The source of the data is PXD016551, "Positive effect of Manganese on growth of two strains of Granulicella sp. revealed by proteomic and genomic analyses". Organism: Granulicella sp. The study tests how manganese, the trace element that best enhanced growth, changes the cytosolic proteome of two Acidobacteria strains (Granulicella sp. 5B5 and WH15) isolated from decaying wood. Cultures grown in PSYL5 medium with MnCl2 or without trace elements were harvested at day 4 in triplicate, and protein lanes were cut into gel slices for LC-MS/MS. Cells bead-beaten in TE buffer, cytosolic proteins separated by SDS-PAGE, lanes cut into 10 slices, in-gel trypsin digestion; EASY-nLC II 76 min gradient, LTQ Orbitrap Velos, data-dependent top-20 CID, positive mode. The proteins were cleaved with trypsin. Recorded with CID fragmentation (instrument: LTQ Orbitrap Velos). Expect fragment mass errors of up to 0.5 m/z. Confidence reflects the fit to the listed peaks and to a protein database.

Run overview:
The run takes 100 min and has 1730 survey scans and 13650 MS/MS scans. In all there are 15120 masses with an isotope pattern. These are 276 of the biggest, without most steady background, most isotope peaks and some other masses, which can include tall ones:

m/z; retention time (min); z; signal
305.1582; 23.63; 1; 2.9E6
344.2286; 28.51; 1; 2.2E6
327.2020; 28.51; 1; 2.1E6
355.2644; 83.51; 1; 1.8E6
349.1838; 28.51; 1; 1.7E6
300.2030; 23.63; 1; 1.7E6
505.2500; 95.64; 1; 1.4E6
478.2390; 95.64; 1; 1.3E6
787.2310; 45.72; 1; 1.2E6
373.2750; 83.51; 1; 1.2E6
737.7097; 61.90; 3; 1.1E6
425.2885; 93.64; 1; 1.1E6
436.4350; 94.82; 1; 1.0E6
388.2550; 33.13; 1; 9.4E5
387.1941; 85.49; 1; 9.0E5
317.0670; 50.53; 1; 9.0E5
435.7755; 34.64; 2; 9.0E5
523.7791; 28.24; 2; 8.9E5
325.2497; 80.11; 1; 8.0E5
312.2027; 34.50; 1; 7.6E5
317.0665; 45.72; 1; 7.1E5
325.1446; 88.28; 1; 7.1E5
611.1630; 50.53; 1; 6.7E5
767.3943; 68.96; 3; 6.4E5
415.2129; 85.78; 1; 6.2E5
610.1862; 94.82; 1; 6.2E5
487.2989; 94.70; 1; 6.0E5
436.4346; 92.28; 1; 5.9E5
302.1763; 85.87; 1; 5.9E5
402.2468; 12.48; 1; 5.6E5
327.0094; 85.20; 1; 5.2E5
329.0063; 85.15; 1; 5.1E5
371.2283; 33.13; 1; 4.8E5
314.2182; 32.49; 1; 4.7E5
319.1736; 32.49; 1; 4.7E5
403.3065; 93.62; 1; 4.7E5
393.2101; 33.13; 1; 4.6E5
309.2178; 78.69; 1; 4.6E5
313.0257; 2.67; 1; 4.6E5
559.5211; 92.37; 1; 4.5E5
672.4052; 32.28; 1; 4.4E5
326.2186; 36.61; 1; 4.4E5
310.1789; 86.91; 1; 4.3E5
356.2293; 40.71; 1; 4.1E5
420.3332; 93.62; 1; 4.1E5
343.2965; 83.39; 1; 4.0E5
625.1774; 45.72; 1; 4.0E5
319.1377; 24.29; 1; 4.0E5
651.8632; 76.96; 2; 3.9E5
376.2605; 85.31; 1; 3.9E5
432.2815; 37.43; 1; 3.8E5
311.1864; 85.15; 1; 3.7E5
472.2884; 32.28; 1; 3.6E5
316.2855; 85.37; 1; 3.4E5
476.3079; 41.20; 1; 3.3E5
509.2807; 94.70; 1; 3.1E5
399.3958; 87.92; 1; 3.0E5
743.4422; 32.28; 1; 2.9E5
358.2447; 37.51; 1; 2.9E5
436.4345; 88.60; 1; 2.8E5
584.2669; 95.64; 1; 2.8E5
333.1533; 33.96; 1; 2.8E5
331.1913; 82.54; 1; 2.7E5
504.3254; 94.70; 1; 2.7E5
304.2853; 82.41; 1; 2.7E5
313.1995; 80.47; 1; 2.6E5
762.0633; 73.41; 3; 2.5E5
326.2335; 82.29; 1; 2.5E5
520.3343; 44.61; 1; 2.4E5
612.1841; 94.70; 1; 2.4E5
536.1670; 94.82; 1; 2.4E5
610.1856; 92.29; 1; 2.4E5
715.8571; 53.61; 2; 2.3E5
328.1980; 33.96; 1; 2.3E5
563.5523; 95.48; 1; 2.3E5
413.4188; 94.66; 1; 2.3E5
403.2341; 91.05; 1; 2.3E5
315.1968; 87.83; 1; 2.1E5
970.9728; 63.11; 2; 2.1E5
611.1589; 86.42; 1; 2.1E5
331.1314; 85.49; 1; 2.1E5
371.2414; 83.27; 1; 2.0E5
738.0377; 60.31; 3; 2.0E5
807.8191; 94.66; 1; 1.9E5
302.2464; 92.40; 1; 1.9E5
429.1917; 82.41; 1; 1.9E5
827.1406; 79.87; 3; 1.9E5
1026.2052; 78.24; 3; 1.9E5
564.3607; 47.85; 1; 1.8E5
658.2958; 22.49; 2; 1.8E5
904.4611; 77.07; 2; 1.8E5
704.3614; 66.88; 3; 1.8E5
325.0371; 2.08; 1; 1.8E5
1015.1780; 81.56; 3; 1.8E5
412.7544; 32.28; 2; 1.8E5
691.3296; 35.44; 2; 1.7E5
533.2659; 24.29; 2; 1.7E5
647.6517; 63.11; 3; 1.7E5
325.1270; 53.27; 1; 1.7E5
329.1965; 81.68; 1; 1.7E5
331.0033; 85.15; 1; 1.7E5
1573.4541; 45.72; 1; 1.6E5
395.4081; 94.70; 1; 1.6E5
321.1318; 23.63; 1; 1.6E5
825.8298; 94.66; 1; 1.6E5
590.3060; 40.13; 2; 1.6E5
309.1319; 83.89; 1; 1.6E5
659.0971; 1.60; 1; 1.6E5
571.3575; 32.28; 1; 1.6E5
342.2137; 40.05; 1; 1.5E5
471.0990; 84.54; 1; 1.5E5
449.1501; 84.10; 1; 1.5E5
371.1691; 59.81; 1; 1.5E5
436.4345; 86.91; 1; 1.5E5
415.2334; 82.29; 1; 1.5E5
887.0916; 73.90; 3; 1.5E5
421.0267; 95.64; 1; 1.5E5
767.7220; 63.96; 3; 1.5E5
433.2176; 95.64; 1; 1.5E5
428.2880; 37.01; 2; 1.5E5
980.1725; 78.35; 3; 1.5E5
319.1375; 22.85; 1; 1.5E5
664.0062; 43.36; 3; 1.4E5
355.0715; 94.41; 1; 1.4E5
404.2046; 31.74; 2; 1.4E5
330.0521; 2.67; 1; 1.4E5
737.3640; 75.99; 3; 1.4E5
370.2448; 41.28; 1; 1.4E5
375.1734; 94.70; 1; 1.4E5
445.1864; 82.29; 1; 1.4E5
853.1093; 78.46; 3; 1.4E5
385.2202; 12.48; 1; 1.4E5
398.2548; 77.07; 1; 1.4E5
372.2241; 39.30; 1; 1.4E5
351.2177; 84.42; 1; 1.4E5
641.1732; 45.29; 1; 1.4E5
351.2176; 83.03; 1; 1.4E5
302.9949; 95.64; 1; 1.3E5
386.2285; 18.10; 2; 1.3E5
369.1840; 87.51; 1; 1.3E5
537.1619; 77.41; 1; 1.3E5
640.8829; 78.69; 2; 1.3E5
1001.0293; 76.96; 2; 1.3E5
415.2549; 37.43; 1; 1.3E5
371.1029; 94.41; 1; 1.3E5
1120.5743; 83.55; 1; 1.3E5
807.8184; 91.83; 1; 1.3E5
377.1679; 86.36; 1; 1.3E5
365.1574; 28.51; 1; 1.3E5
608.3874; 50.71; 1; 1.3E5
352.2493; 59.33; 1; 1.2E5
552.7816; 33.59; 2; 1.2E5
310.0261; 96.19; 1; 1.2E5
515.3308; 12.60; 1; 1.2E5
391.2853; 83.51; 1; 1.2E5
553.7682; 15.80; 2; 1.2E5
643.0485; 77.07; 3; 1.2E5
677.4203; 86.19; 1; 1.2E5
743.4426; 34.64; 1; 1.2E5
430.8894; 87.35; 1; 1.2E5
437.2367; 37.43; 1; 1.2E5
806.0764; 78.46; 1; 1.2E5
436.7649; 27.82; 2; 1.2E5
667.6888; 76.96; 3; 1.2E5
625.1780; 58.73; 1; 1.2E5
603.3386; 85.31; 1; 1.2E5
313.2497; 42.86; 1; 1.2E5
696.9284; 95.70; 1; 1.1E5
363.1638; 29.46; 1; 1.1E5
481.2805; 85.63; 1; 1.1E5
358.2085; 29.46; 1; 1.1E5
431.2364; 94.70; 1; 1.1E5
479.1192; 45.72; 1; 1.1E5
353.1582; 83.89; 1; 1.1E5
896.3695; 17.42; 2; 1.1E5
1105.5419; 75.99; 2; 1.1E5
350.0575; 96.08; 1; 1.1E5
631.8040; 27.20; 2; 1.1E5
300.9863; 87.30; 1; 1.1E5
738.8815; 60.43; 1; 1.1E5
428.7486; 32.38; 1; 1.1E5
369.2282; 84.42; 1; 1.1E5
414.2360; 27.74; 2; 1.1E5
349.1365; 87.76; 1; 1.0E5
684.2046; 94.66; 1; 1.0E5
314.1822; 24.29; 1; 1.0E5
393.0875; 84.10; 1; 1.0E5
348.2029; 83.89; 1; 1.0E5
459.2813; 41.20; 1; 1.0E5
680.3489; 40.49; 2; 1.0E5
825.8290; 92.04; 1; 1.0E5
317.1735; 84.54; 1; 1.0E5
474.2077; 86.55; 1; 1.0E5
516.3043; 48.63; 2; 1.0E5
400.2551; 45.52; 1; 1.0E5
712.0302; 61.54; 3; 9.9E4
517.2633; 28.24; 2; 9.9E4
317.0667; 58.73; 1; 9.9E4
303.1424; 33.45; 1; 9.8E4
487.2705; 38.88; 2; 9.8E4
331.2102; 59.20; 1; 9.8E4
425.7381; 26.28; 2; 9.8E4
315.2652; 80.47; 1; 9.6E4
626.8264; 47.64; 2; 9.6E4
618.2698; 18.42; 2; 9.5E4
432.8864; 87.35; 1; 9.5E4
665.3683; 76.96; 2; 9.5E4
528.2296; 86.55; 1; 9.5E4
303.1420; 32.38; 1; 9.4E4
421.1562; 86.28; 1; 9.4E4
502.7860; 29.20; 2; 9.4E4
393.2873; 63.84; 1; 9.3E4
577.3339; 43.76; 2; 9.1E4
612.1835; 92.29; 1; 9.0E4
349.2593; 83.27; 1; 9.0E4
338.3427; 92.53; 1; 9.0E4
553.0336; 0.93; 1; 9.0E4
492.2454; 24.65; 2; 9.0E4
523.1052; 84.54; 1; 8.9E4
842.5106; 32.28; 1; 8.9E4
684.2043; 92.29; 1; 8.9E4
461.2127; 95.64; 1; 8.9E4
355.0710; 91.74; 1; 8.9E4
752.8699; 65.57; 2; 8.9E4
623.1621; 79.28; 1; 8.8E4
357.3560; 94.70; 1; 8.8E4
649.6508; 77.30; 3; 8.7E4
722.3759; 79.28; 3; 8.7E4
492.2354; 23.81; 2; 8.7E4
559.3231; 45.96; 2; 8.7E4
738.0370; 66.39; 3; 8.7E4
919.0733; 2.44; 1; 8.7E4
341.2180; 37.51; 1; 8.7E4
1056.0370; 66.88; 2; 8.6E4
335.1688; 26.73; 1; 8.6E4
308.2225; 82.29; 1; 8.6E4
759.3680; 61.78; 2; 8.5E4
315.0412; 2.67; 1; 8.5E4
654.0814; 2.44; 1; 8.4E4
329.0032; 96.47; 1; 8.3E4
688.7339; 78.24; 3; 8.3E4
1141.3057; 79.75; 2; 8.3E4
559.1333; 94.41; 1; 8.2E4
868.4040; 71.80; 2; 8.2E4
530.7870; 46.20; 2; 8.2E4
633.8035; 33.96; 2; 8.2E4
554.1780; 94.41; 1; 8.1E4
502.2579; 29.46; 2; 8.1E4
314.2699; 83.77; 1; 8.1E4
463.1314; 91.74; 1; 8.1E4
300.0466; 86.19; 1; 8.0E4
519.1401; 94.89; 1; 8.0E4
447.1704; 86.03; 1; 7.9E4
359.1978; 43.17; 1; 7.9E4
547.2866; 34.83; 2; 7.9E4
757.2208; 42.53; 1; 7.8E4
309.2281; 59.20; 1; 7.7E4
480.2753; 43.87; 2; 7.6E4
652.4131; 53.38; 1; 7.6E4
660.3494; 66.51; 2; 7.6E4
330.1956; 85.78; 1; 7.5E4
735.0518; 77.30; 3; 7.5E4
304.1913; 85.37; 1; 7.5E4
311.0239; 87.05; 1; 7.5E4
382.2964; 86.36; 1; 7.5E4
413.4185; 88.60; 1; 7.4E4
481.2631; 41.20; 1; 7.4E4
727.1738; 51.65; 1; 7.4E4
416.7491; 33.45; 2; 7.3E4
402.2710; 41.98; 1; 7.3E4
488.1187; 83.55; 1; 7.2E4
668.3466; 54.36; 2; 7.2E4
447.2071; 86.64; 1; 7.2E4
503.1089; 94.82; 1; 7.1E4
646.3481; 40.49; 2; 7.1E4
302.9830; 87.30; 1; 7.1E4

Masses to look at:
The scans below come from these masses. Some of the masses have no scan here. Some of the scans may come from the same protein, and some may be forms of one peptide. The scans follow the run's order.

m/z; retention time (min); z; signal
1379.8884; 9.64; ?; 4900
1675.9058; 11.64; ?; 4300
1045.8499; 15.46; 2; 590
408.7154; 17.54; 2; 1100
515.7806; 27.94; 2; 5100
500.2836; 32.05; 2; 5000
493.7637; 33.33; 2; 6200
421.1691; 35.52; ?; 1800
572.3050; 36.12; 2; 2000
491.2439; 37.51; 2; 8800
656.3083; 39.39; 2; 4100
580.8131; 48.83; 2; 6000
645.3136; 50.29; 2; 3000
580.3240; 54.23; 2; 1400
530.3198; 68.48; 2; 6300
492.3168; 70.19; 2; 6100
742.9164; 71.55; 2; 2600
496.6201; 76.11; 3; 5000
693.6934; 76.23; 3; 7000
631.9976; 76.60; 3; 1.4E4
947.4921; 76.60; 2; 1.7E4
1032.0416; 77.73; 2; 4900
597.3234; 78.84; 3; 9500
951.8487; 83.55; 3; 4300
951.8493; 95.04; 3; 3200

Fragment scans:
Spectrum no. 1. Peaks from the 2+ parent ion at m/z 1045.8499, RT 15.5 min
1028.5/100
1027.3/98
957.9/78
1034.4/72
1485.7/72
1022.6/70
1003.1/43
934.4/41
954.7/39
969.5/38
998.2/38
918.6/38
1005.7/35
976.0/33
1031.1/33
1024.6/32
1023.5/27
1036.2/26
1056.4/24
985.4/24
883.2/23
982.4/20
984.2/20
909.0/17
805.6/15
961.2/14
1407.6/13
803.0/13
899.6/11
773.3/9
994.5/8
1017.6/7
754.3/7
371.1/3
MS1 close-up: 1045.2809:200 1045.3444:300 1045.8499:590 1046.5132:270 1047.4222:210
Suggested sequence: no confident match

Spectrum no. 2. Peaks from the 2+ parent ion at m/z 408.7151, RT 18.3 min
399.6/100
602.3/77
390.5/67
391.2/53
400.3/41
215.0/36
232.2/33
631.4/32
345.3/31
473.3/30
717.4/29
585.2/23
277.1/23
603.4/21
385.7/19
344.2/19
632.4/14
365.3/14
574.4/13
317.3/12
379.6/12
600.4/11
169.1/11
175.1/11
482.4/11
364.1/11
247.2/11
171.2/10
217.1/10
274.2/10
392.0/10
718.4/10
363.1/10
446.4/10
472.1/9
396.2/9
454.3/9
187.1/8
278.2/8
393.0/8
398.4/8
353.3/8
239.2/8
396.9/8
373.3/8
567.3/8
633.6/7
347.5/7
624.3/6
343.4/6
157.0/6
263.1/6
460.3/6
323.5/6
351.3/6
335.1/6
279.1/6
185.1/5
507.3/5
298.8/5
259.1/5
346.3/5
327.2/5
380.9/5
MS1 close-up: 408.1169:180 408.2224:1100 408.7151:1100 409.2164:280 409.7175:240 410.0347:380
Suggested sequence: VDEQLGR
Estimated probability: 99%
From: Isoleucine--tRNA ligase (ileS, A0A7W7ZCX9, Granulicella aggregans)
Annotation: y1 (175.1), a2 (187.1), b2 (215.0), y2 (232.2), b3 (344.2), y3 (345.3), precursor-H2O²⁺ (399.6), b4-H2O (454.3), b4 (472.1), y4 (473.3), b5-H2O (567.3), y5 (602.3), y5 M+1 (603.4), b6-H2O (624.3), y6 (717.4), y6 M+1 (718.4)

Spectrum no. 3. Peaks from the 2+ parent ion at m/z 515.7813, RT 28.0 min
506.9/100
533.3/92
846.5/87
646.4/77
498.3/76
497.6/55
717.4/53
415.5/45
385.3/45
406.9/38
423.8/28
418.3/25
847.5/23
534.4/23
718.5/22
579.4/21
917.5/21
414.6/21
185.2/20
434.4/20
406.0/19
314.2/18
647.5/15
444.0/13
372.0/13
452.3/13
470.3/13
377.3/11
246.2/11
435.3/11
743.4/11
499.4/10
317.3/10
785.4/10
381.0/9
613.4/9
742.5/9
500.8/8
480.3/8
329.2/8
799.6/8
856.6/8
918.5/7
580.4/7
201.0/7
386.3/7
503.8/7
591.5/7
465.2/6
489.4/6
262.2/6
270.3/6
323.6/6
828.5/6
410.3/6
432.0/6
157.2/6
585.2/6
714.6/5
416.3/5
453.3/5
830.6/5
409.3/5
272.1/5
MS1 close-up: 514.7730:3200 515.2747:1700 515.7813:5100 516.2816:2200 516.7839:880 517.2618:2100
Suggested sequence: LASLLDENR
Estimated probability: 99%
From: Chromosome (Plasmid) partitioning protein ParB (GRAN_0011, A0A4Q0SWB5, Granulicella sibirica)
Annotation: b2 (185.2), y5²⁺ (323.6), b4 (385.3), b4 M+1 (386.3), y3 (418.3), y7²⁺ (423.8), b5-H2O (480.3), b5 (498.3), b5 M+1 (499.4), precursor-H2O²⁺ (506.9), y4 (533.3), y4 M+1 (534.4), b6 (613.4), y5 (646.4), y5 M+1 (647.5), b7 (742.5), y7 (846.5), y7 M+1 (847.5), b8 (856.6), y8 (917.5), y8 M+1 (918.5)

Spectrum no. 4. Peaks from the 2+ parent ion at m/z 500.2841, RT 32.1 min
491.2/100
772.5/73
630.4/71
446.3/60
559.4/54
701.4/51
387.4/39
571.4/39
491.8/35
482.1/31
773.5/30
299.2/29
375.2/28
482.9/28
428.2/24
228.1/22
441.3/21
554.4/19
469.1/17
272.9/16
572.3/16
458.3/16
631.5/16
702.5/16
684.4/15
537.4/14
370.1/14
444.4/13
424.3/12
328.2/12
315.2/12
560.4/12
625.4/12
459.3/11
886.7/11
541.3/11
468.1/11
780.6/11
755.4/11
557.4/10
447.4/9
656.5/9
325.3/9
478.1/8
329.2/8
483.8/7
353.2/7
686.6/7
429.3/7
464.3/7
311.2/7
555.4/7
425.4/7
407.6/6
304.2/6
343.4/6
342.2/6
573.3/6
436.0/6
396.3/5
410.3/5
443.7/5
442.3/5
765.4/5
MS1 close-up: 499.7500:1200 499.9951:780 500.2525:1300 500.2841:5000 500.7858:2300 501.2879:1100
Suggested sequence: none found

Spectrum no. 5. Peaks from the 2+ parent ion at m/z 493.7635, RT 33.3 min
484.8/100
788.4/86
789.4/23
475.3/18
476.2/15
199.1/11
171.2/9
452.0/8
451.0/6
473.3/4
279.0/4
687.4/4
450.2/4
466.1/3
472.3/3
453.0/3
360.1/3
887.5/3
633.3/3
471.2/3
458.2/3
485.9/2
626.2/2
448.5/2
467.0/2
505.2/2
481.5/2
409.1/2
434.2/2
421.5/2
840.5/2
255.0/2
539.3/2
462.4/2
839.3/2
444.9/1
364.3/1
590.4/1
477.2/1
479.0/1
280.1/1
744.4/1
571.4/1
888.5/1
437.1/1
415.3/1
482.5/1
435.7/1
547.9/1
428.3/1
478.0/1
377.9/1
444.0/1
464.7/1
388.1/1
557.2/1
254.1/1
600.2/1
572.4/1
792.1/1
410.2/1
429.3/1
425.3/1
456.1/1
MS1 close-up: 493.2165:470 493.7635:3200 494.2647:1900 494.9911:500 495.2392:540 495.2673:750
Suggested sequence: VVTDYYVK
Estimated probability: 75%
From: a variant or close relative of Aconitate hydratase A (GRAN_1958, A0A4Q0T8Z7, Granulicella sibirica), if the peptide is right
Annotation: a2 (171.2), b2 (199.1), precursor-H2O²⁺ (484.8), y5 (687.4), y6 (788.4), y6 M+1 (789.4), y7 (887.5), y7 M+1 (888.5)

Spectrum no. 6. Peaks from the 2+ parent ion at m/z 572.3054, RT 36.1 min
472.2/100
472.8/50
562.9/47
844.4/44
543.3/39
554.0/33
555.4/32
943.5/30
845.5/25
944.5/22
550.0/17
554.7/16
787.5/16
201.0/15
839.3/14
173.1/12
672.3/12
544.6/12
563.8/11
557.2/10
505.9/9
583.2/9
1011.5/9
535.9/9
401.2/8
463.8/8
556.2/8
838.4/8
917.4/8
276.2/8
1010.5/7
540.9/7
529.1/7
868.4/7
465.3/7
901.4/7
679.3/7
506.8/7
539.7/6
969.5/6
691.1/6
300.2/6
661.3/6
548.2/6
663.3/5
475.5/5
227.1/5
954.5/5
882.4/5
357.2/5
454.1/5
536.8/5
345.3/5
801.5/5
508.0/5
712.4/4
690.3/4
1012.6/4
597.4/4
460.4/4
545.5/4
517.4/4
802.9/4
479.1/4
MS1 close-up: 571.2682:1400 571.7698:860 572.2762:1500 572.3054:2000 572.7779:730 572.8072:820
Suggested sequence: SIVGDEPGITR
Estimated probability: 99%
From: GTPase Der (der, A0A7W7ZA93, Granulicella aggregans)
Annotation: a2 (173.1), b2 (201.0), y2 (276.2), b3 (300.2), b4 (357.2), b5 (472.2), y5 (543.3), precursor-H2O²⁺ (562.9), b6-H2O (583.2), y6 (672.3), y7 (787.5), y8 (844.4), y8 M+1 (845.5), b9 (868.4), y9 (943.5), y9 M+1 (944.5), b10 (969.5)

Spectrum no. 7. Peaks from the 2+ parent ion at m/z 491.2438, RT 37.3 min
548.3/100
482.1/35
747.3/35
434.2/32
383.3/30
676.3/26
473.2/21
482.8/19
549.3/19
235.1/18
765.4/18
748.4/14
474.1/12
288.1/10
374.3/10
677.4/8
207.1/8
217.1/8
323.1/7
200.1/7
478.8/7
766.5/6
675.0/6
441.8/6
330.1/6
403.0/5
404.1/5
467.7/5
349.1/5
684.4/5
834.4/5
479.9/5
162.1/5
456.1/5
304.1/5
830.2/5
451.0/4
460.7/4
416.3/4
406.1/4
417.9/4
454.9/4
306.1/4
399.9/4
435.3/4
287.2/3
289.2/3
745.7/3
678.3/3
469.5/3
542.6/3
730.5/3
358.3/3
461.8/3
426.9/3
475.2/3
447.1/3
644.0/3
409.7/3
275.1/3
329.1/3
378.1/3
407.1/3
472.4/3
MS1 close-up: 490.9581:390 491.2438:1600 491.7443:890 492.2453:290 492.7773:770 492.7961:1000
Suggested sequence: FSAQPFER
Estimated probability: 99%
From: DNA-directed RNA polymerase subunit alpha (rpoA, A0A7W7ZA92, Granulicella aggregans)
Annotation: a2 (207.1), b2-H2O (217.1), b2 (235.1), b3-H2O (288.1), y2 (304.1), b3 (306.1), y6²⁺ (374.3), b4 (434.2), b4 M+1 (435.3), precursor-H2O²⁺ (482.1), y4 (548.3), y4 M+1 (549.3), y5 (676.3), y5 M+1 (677.4), b6 (678.3), y6 (747.3), y6 M+1 (748.4), y7 (834.4)

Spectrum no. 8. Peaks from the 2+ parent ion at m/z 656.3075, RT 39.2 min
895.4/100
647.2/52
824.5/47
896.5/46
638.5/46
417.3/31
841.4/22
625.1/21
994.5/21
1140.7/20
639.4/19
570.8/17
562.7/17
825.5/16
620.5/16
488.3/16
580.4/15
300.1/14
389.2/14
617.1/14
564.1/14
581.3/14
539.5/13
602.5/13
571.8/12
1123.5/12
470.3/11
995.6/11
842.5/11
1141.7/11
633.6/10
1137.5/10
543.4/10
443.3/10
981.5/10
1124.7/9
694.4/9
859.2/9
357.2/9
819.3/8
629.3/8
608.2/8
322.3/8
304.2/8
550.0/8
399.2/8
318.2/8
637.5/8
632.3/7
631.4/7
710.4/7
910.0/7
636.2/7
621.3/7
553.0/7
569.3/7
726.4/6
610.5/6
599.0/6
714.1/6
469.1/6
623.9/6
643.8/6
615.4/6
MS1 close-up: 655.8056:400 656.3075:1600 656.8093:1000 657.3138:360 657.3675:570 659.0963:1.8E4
Suggested sequence: STEVADEYLER
Estimated probability: 99%
From: Carbamoyl phosphate synthase small chain (carA, A0A4Q0T284, Granulicella sibirica)
Annotation: b3-H2O (300.1), y2 (304.2), b3 (318.2), a4 (389.2), y3 (417.3), b5-H2O (470.3), b5 (488.3), y4 (580.4), precursor-H2O²⁺ (647.2), y6 (824.5), y6 M+1 (825.5), y7 or b8 (895.4), y8 (994.5), y8 M+1 (995.6), y9 (1123.5), y9 M+1 (1124.7), b10 (1137.5)

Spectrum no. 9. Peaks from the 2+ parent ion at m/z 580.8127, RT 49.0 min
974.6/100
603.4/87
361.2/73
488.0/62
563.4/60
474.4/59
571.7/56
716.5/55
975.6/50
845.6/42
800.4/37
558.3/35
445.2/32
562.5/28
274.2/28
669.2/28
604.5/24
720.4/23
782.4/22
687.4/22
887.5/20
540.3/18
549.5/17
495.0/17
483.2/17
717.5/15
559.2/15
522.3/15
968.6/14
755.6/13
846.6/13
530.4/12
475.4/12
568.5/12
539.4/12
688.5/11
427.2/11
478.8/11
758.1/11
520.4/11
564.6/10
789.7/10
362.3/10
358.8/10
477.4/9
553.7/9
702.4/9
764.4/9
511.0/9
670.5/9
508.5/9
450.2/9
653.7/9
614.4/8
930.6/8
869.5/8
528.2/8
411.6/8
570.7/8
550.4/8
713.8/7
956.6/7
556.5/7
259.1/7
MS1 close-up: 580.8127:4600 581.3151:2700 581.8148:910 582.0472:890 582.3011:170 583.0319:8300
Suggested sequence: SVEELELSVR
Estimated probability: 99%
From: DNA-directed RNA polymerase subunit alpha (rpoA, A0A7W7ZA92, Granulicella aggregans)
Annotation: y2 (274.2), y6²⁺ (358.8), y3 (361.2), y3 M+1 (362.3), b4-H2O (427.2), b4 (445.2), y4 (474.4), y4 M+1 (475.4), y8²⁺ (488.0), y9-H2O²⁺ (528.2), a5 (530.4), b5-H2O (540.3), b5 (558.3), b5 M+1 (559.2), precursor-H2O²⁺ (571.7), y5 (603.4), y5 M+1 (604.5), b6 (687.4), b6 M+1 (688.5), y6 (716.5), y6 M+1 (717.5), b7-H2O (782.4), b7 (800.4), y7 (845.6), y7 M+1 (846.6), b8-H2O (869.5), b8 (887.5), y8-H2O (956.6), b9-H2O (968.6), y8 (974.6), y8 M+1 (975.6)

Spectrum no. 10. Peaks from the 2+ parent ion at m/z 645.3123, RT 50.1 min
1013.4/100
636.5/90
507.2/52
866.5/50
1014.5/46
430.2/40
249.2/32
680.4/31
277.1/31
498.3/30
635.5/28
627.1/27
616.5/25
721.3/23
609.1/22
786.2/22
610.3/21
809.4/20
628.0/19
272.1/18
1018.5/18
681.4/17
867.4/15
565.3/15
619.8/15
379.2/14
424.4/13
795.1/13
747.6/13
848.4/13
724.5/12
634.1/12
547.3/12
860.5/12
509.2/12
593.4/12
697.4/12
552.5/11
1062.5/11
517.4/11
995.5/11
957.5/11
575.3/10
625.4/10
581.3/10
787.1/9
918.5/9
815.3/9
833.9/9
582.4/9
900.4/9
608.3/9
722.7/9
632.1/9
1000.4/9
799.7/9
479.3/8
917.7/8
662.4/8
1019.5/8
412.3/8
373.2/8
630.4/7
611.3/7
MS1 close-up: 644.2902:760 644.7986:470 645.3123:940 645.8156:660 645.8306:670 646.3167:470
Suggested sequence: YLFGESYGTPR
Estimated probability: 99%
From: Carboxypeptidase C (Cathepsin A) (HDF16_003270, A0A7W7ZFX6, Granulicella aggregans)
Annotation: a2 (249.2), y2 (272.1), b2 (277.1), y3 (373.2), y4-H2O (412.3), b3 (424.4), y4 (430.2), y9²⁺ (507.2), y5-H2O (575.3), y5 (593.4), precursor-H2O²⁺ (636.5), y6 (680.4), y6 M+1 (681.4), b6 (697.4), y7 (809.4), y8-H2O (848.4), b7 (860.5), y8 (866.5), y8 M+1 (867.4), b9-H2O (1000.4), y9 (1013.4), y9 M+1 (1014.5), b9 (1018.5), b9 M+1 (1019.5)

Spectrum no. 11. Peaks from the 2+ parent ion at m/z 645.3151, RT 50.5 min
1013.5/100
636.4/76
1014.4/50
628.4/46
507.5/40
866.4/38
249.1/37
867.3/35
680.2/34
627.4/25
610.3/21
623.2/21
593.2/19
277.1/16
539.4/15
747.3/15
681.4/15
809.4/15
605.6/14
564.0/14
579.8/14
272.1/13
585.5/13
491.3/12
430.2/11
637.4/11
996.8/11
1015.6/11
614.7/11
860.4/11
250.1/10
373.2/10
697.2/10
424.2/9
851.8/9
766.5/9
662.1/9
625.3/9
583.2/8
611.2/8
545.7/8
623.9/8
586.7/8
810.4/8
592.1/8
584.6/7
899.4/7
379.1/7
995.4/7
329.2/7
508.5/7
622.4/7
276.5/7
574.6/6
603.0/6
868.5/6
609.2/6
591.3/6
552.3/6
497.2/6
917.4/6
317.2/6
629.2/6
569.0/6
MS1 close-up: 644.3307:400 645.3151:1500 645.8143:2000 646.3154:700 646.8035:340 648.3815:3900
Same precursor as scan 10 and at about the same time. The peaks in common include scan 10's y3, y4, y5, y6, y7, y8, y9 and y9²⁺.
Suggested sequence: YLFGESYGTPR
Estimated probability: 99%
From: Carboxypeptidase C (Cathepsin A) (HDF16_003270, A0A7W7ZFX6, Granulicella aggregans)
Annotation: a2 (249.1), y2 (272.1), b2 (277.1), y3 (373.2), b3 (424.2), y4 (430.2), y9²⁺ (507.5), y10²⁺ (564.0), y5 (593.2), b5 (610.3), b5 M+1 (611.2), precursor-H2O²⁺ (636.4), y6 (680.2), y6 M+1 (681.4), b6 (697.2), y7 (809.4), y7 M+1 (810.4), b7 (860.4), y8 (866.4), b8-H2O (899.4), b8 (917.4), y9-H2O (995.4), y9 (1013.5), y9 M+1 (1014.4)

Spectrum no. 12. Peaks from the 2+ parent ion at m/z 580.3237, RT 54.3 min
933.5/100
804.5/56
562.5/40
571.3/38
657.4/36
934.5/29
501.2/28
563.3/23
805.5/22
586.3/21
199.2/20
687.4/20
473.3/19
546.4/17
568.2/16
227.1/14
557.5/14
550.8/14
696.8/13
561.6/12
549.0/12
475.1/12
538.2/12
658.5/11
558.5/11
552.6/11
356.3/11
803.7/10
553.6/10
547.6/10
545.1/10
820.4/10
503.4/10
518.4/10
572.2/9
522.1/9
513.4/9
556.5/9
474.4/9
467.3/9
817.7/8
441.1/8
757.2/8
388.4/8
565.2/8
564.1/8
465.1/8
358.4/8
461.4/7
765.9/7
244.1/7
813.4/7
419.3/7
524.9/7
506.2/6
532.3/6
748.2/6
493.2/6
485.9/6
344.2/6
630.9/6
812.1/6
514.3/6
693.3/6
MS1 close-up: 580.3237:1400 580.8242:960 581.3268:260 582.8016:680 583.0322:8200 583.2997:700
Suggested sequence: IIEFALDNPK
Estimated probability: 99%
From: Radical SAM core domain-containing protein (GRAN_1928, A0A4Q0T8X0, Granulicella sibirica)
Annotation: a2 (199.2), b2 or y2-NH3 (227.1), y2 (244.1), b3 (356.3), y3 (358.4), y8²⁺ (467.3), y4 (473.3), b4 (503.4), precursor-H2O²⁺ (571.3), y5 (586.3), y6 (657.4), y6 M+1 (658.5), b6 (687.4), y7 (804.5), y7 M+1 (805.5), y8 (933.5), y8 M+1 (934.5)

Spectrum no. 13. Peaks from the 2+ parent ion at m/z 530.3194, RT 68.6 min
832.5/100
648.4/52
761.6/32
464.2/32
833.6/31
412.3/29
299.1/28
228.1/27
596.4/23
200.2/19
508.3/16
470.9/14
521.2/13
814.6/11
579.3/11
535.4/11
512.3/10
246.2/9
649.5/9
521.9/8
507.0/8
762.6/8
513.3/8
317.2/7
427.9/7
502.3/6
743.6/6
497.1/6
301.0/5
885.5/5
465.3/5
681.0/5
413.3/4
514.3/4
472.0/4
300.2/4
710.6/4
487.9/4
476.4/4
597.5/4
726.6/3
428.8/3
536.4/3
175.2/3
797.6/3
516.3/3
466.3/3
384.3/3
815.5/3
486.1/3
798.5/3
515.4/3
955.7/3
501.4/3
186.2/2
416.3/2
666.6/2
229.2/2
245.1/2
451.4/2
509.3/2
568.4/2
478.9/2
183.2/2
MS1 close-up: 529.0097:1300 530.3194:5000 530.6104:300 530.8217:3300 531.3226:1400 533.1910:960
Suggested sequence: NIALLAFAAR
Estimated probability: 99%
From: Small ribosomal subunit protein bS18 (rpsR, A0A7W7ZCE0, Granulicella aggregans)
Annotation: y1 (175.2), a2 (200.2), b2 (228.1), y2 (246.2), b3 (299.1), y3 (317.2), a4 (384.3), b4 (412.3), b4 M+1 (413.3), y4 (464.2), y4 M+1 (465.3), b5-NH3 (508.3), b5-NH3 M+1 (509.3), precursor-H2O²⁺ (521.2), y5 (535.4), y5 M+1 (536.4), b6-NH3 (579.3), b6 (596.4), b6 M+1 (597.5), y6 (648.4), y6 M+1 (649.5), y7 (761.6), y7 M+1 (762.6), b8-NH3 (797.6), b8 (814.6), y8 (832.5), y8 M+1 (833.6), b9 (885.5)

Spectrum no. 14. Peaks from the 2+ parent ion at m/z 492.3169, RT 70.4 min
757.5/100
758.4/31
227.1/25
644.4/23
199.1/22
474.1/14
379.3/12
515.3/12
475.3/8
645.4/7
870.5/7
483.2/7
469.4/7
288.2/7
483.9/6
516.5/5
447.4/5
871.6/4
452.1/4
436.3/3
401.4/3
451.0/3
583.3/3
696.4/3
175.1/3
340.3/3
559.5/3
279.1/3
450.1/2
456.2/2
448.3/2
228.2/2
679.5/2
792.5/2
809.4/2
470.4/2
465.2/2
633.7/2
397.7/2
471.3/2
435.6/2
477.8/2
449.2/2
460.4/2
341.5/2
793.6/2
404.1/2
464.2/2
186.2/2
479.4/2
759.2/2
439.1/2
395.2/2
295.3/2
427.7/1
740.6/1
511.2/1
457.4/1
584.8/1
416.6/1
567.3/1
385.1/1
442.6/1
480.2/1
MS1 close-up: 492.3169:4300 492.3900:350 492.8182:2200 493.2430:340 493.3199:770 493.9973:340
Suggested sequence: ILLENLLR
Estimated probability: 99%
From: Aconitate hydratase A (GRAN_1958, A0A4Q0T8Z7, Granulicella sibirica)
Annotation: y1 (175.1), a2 (199.1), b2 (227.1), y2 (288.2), b3 (340.3), y6²⁺ (379.3), y3 (401.4), b4 (469.4), b4 M+1 (470.4), y4 (515.3), b5 (583.3), y5 (644.4), y5 M+1 (645.4), b6 (696.4), y6 (757.5), y6 M+1 (758.4), b7-NH3 (792.5), b7 (809.4), y7 (870.5), y7 M+1 (871.6)

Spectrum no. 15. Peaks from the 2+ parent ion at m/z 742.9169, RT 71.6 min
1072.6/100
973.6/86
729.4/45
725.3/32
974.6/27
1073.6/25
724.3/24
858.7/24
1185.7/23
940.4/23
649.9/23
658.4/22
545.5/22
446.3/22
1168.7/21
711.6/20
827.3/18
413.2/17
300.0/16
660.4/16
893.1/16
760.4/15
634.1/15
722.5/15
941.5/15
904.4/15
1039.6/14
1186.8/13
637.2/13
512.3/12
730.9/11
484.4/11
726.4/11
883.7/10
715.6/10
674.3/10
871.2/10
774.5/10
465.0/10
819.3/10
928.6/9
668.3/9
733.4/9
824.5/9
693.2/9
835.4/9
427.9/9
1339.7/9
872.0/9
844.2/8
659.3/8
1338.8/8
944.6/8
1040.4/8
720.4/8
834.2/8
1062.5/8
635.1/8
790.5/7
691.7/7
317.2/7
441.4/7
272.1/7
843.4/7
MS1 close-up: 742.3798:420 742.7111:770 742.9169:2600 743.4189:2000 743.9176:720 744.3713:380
Suggested sequence: GELIVDEALVEGLK
Estimated probability: 99%
From: D-3-phosphoglycerate dehydrogenase (HDF16_003159, A0A7W8E5R0, Granulicella aggregans)
Annotation: a3 (272.1), b3 (300.0), y3 (317.2), b4 (413.2), y4 (446.3), a5 (484.4), b5 (512.3), y5 (545.5), y12²⁺ (649.9), y6 (658.4), y6 M+1 (659.3), y7 (729.4), b8 (827.3), y8 (858.7), b9 (940.4), b9 M+1 (941.5), y9 (973.6), y9 M+1 (974.6), b10 (1039.6), b10 M+1 (1040.4), y10 (1072.6), y10 M+1 (1073.6), b11 (1168.7), y11 (1185.7), y11 M+1 (1186.8), b13 (1338.8)

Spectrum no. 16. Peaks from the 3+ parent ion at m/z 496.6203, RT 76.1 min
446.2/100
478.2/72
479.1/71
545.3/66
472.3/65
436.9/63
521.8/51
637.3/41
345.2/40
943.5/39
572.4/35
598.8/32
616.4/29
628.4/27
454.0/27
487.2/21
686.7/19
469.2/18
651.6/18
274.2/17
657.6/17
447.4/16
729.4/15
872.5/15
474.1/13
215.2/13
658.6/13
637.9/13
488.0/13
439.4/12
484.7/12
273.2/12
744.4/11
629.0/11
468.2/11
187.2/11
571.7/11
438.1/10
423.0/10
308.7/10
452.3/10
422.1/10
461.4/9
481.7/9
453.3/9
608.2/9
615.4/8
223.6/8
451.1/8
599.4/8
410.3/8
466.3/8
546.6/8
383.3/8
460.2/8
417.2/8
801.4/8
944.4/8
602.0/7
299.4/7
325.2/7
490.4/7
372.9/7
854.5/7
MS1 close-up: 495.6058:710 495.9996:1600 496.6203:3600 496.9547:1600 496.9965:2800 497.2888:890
Suggested sequence: TLLSSIEGAAVTAVR
Estimated probability: 99%
From: DNA-directed RNA polymerase subunit alpha (rpoA, A0A7W7ZA92, Granulicella aggregans)
Annotation: a2 (187.2), b2 (215.2), y4²⁺ (223.6), y5²⁺ (273.2), y2 (274.2), y3 (345.2), b9²⁺ (436.9), y4 (446.2), y4 M+1 (447.4), b10²⁺ (472.3), b11²⁺ (521.8), y5 (545.3), b12²⁺ (572.4), b13-H2O²⁺ (598.8), b13²⁺ (608.2), b6 (615.4), y6 (616.4), y13²⁺ (637.3), b14²⁺ (657.6), y8 or b7 (744.4), b8 (801.4), b9-H2O (854.5), b9 (872.5), b10 (943.5), b10 M+1 (944.4)

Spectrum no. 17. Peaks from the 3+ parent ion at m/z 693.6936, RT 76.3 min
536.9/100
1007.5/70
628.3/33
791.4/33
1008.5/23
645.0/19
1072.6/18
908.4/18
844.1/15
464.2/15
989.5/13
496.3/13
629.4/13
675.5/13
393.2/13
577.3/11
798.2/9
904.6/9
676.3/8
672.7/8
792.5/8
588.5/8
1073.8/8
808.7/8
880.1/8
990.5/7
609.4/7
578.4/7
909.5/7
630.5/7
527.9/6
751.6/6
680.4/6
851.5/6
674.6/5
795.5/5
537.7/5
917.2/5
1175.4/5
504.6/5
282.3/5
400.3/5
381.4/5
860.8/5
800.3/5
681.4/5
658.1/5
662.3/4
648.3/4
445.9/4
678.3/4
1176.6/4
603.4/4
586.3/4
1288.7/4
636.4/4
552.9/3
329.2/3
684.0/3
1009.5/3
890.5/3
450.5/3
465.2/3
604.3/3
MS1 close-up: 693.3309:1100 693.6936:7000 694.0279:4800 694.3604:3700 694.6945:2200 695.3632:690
Suggested sequence: VLM[Oxidation]QDFTGVPAIVDLAAM[Oxidation]R
Estimated probability: 99%
From: Aconitate hydratase A (GRAN_1958, A0A4Q0T8Z7, Granulicella sibirica)
Annotation: y3 (393.2), y4 (464.2), y4 M+1 (465.2), y10²⁺ (536.9), b10²⁺ (552.9), y5 (577.3), b5 (603.4), b12²⁺ (645.0), y7 (791.4), y7 M+1 (792.5), b16²⁺ (844.1), y8 (904.6), b8 (908.4), b8 M+1 (909.5), b9-H2O (989.5), b9 (1007.5), b9 M+1 (1008.5), y10 (1072.6), y10 M+1 (1073.8), b12 (1288.7)

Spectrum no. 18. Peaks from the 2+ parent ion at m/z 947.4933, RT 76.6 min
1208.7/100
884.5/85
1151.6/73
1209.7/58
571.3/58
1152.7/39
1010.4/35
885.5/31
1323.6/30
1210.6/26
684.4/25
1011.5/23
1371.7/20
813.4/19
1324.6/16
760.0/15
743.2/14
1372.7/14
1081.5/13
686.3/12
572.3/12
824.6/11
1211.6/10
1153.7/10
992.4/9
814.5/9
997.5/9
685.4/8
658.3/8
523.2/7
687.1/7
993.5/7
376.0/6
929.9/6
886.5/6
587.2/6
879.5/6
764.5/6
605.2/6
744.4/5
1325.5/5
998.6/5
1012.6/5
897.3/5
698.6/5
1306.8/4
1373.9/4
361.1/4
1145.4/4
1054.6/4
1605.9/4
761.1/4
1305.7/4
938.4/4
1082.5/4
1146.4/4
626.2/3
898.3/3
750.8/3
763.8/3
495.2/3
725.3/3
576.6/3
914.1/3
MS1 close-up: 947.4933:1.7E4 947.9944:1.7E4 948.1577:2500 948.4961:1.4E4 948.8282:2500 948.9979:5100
Suggested sequence: FVEFYGPGIAELPLADR
Estimated probability: 99%
From: Aconitate hydratase A (GRAN_1958, A0A4Q0T8Z7, Granulicella sibirica)
Annotation: y3 (361.1), b3 (376.0), a4 (495.2), b4 (523.2), y5 (571.3), y5 M+1 (572.3), a5 (658.3), y6 (684.4), y6 M+1 (685.4), b5 (686.3), b5 M+1 (687.1), b6-H2O (725.3), b6 (743.2), b6 M+1 (744.4), y14-H2O²⁺ (750.8), y14²⁺ (760.0), y7 (813.4), y7 M+1 (814.5), y15²⁺ (824.6), y8 (884.5), y8 M+1 (885.5), b8 (897.3), b8 M+1 (898.3), b9-H2O (992.4), y9 (997.5), y9 M+1 (998.6), b9 (1010.4), b9 M+1 (1011.5), y10 (1054.6), b10 (1081.5), b10 M+1 (1082.5), y11 (1151.6), y11 M+1 (1152.7), y12 (1208.7), y12 M+1 (1209.7), b12-H2O (1305.7), b12 (1323.6), b12 M+1 (1324.6), y13 (1371.7), y13 M+1 (1372.7)

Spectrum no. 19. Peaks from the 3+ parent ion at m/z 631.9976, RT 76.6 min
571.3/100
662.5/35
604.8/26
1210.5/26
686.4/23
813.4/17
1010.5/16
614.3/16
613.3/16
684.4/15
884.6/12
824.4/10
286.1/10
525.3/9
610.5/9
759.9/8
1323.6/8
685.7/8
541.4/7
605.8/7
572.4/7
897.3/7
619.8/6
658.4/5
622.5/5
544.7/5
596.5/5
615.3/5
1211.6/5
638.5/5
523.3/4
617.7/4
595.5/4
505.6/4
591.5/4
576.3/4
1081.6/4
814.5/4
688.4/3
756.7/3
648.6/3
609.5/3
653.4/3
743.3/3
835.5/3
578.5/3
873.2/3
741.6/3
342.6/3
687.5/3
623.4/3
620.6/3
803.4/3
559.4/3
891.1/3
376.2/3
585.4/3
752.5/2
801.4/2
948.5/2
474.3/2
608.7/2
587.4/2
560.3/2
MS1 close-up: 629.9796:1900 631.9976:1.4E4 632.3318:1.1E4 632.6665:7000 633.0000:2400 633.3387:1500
The same neutral mass as scan 18, in a different charge state and at about the same time. Shared peaks include scan 18's b10, b12, y5, y6, y7, y8, y14²⁺ and y15²⁺.
Suggested sequence: FVEFYGPGIAELPLADR
Estimated probability: 99%
From: Aconitate hydratase A (GRAN_1958, A0A4Q0T8Z7, Granulicella sibirica)
Annotation: y5²⁺ (286.1), b3 (376.2), y4 (474.3), b4 (523.3), b10²⁺ (541.4), y5 (571.3), y5 M+1 (572.4), y11²⁺ (576.3), y12²⁺ (604.8), a5 (658.4), b12²⁺ (662.5), y6 (684.4), b5 or y13²⁺ (686.4), b6 (743.3), y14²⁺ (759.9), y7 (813.4), y7 M+1 (814.5), y15²⁺ (824.4), y8 (884.6), b8 (897.3), b9 (1010.5), b10 (1081.6), b11 (1210.5), b11 M+1 (1211.6), b12 (1323.6)

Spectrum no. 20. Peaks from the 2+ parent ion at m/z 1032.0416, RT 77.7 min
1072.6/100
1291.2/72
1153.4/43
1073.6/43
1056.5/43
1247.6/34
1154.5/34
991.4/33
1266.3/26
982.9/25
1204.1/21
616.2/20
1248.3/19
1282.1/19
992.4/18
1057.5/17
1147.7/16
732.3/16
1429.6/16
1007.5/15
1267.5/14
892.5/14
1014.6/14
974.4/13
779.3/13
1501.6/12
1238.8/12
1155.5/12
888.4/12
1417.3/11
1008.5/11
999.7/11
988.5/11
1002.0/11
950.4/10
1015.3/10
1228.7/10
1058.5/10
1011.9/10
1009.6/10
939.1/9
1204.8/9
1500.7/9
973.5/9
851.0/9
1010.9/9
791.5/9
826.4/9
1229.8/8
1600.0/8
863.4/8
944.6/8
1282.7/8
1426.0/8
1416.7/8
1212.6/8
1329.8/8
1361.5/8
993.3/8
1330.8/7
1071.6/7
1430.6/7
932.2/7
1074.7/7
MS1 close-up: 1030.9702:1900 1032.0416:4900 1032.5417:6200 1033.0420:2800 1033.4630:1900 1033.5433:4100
Against scan 17, this peptide measures about 15.99 Da lighter. The peaks in common include that scan's y7 and y10. Moved by the same mass: that scan's b8 to 892.5, b9 to 991.4.
Suggested sequence: VLMQDFTGVPAIVDLAAM[Oxidation]R
Estimated probability: 90%
From: Aconitate hydratase A (GRAN_1958, A0A4Q0T8Z7, Granulicella sibirica)
Annotation: y7 (791.5), b8 (892.5), b9-H2O or y18-H2O²⁺ (973.5), b9-NH3 (974.4), b9 (991.4), b9 M+1 (992.4), b10-NH3 (1071.6), y10 (1072.6), y10 M+1 (1073.6), y12 (1228.7), y12 M+1 (1229.8), y13 (1329.8), y13 M+1 (1330.8)

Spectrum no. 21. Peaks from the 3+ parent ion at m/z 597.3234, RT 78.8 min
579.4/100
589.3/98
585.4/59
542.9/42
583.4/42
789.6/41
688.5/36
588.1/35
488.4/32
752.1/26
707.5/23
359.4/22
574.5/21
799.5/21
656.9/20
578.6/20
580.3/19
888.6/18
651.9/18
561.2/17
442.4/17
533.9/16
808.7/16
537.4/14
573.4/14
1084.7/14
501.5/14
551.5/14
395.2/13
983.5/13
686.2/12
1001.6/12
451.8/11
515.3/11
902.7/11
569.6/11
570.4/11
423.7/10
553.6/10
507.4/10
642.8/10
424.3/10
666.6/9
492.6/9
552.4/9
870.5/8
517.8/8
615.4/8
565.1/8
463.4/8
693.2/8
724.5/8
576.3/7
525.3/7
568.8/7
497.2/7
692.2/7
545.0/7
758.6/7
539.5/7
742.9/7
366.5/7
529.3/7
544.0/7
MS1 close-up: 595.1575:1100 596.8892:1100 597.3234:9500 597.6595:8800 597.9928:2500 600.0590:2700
Suggested sequence: EGTTATDLVLTVTEALR
Estimated probability: 99%
From: Aconitate hydratase A (GRAN_1958, A0A4Q0T8Z7, Granulicella sibirica)
Annotation: y3 (359.4), b8²⁺ or y7²⁺ (395.2), y4 (488.4), b10-H2O²⁺ or y9-H2O²⁺ (492.6), y9²⁺ or b10²⁺ (501.5), b11-H2O²⁺ (542.9), y5 (589.3), y11²⁺ (615.4), b13²⁺ (651.9), y6 (688.5), b14-H2O²⁺ (707.5), y14²⁺ or b15²⁺ (752.1), y7 (789.6), b16-H2O²⁺ (799.5), b16²⁺ (808.7), b9-H2O (870.5), b9 (888.6), y8 (902.7), b10 or y9 (1001.6), b11-H2O (1084.7)

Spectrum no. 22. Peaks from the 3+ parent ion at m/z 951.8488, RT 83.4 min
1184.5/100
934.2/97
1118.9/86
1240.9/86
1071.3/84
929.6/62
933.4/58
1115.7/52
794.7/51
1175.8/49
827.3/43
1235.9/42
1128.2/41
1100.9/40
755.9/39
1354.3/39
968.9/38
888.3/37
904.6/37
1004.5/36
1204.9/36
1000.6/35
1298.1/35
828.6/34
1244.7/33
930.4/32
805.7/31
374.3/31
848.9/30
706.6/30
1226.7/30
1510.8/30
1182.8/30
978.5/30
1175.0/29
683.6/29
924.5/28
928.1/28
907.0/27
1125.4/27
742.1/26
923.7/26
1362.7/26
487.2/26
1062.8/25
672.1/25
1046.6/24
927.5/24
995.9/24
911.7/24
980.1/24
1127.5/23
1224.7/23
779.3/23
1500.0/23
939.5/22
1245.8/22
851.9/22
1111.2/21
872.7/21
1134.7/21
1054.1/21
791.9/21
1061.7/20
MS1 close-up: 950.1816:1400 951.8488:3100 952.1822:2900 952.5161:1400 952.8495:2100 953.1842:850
Suggested sequence: IEGVLHEFQSITGVVEDATDIILNLK
Estimated probability: 99%
From: DNA-directed RNA polymerase subunit alpha (rpoA, A0A7W7ZA92, Granulicella aggregans)
Annotation: y3 (374.3), y4 (487.2), b13²⁺ (706.6), b14²⁺ (755.9), y15-H2O²⁺ (791.9), b15²⁺ (805.7), y7 (828.6), y8-H2O (911.7), b17²⁺ (927.5), y8 (929.6), y9 (1000.6), b20²⁺ (1071.3), y10 (1115.7), b21²⁺ (1127.5), b22²⁺ (1184.5), y11-H2O (1226.7), b23²⁺ (1240.9), y11 (1244.7), y11 M+1 (1245.8), b24²⁺ (1298.1), b25²⁺ (1354.3), y14 (1500.0), b14 (1510.8)

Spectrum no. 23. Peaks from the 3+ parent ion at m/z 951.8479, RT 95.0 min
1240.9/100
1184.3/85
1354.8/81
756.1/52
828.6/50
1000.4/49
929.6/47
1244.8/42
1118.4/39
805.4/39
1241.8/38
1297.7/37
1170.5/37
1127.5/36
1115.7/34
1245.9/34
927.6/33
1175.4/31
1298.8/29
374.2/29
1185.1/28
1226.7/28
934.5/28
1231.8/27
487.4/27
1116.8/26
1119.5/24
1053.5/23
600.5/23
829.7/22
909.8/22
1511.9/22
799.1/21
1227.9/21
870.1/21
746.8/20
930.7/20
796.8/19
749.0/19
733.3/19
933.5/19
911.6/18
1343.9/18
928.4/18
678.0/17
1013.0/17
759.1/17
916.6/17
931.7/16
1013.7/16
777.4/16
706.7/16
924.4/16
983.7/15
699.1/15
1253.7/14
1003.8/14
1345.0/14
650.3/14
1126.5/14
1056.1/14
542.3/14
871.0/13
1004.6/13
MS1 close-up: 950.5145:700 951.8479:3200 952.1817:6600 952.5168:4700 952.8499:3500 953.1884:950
Same precursor as scan 22, but 12 min later. Recurring here: that scan's b24²⁺, y3, y4, y7, y8, y9, y10 and y11.
Suggested sequence: IEGVLHEFQSITGVVEDATDIILNLK
Estimated probability: 99%
From: DNA-directed RNA polymerase subunit alpha (rpoA, A0A7W7ZA92, Granulicella aggregans)
Annotation: y3 (374.2), y4 (487.4), y5 (600.5), b12²⁺ (678.0), b13²⁺ (706.7), b14²⁺ (756.1), b15²⁺ (805.4), y7 (828.6), y7 M+1 (829.7), b16²⁺ (870.1), y8-H2O (911.6), b17²⁺ (927.6), y8 (929.6), y8 M+1 (930.7), y9 (1000.4), b19²⁺ (1013.7), b9 (1053.5), y10 (1115.7), y10 M+1 (1116.8), b21²⁺ (1127.5), b22-H2O²⁺ (1175.4), b22²⁺ (1184.3), y11-H2O (1226.7), y11-H2O M+1 (1227.9), b23-H2O²⁺ (1231.8), b23²⁺ (1240.9), y11 (1244.8), y11 M+1 (1245.9), b11 (1253.7), b24²⁺ (1297.7), y12 (1343.9), y12 M+1 (1345.0), b12 (1354.8)

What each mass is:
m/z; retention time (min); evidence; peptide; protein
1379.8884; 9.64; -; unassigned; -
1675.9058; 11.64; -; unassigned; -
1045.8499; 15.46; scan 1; unassigned; -
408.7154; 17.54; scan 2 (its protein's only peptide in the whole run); VDEQLGR; ileS (rests on one peptide)
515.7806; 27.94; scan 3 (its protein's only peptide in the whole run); LASLLDENR; Chromosome (Plasmid) partitioning protein ParB (A0A4Q0SWB5) (rests on one peptide)
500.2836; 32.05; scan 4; unassigned; -
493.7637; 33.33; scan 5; VVTDYYVK (uncertain); a variant or close relative of Aconitate hydratase A (A0A4Q0T8Z7), if the peptide is right
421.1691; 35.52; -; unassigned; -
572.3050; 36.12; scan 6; SIVGDEPGITR; der
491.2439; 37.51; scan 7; FSAQPFER; rpoA
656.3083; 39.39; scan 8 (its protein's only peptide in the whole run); STEVADEYLER; carA (rests on one peptide)
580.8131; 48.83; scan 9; SVEELELSVR; rpoA
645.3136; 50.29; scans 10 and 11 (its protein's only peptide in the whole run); YLFGESYGTPR; Carboxypeptidase C (Cathepsin A) (A0A7W7ZFX6) (rests on one peptide)
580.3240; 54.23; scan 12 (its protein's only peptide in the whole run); IIEFALDNPK; Radical SAM core domain-containing protein (A0A4Q0T8X0) (rests on one peptide)
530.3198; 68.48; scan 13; NIALLAFAAR; rpsR
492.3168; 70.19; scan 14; ILLENLLR; Aconitate hydratase A (A0A4Q0T8Z7)
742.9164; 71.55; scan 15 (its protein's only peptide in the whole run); GELIVDEALVEGLK; D-3-phosphoglycerate dehydrogenase (A0A7W8E5R0) (rests on one peptide)
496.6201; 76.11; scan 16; TLLSSIEGAAVTAVR; rpoA
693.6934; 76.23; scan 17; VLM[Oxidation]QDFTGVPAIVDLAAM[Oxidation]R; Aconitate hydratase A (A0A4Q0T8Z7)
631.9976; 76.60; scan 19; FVEFYGPGIAELPLADR; Aconitate hydratase A (A0A4Q0T8Z7)
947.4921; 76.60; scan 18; FVEFYGPGIAELPLADR; Aconitate hydratase A (A0A4Q0T8Z7)
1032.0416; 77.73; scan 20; VLMQDFTGVPAIVDLAAM[Oxidation]R; Aconitate hydratase A (A0A4Q0T8Z7)
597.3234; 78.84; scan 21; EGTTATDLVLTVTEALR; Aconitate hydratase A (A0A4Q0T8Z7)
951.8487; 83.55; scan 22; IEGVLHEFQSITGVVEDATDIILNLK; rpoA
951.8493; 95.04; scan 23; IEGVLHEFQSITGVVEDATDIILNLK; rpoA

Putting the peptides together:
- Scans 7, 9, 16, 22 and 23: 4 peptides of DNA-directed RNA polymerase subunit alpha (rpoA, A0A7W7ZA92, Granulicella aggregans). These scans cover residues 26-33, 46-86 and 255-264 of its 366 residues.
- Scans 14, 17, 18, 19, 20 and 21: 4 peptides of Aconitate hydratase A (GRAN_1958, A0A4Q0T8Z7, Granulicella sibirica). These scans cover residues 47-54, 89-107, 265-281 and 289-305 of its 965 residues. Scan 5 may belong here too.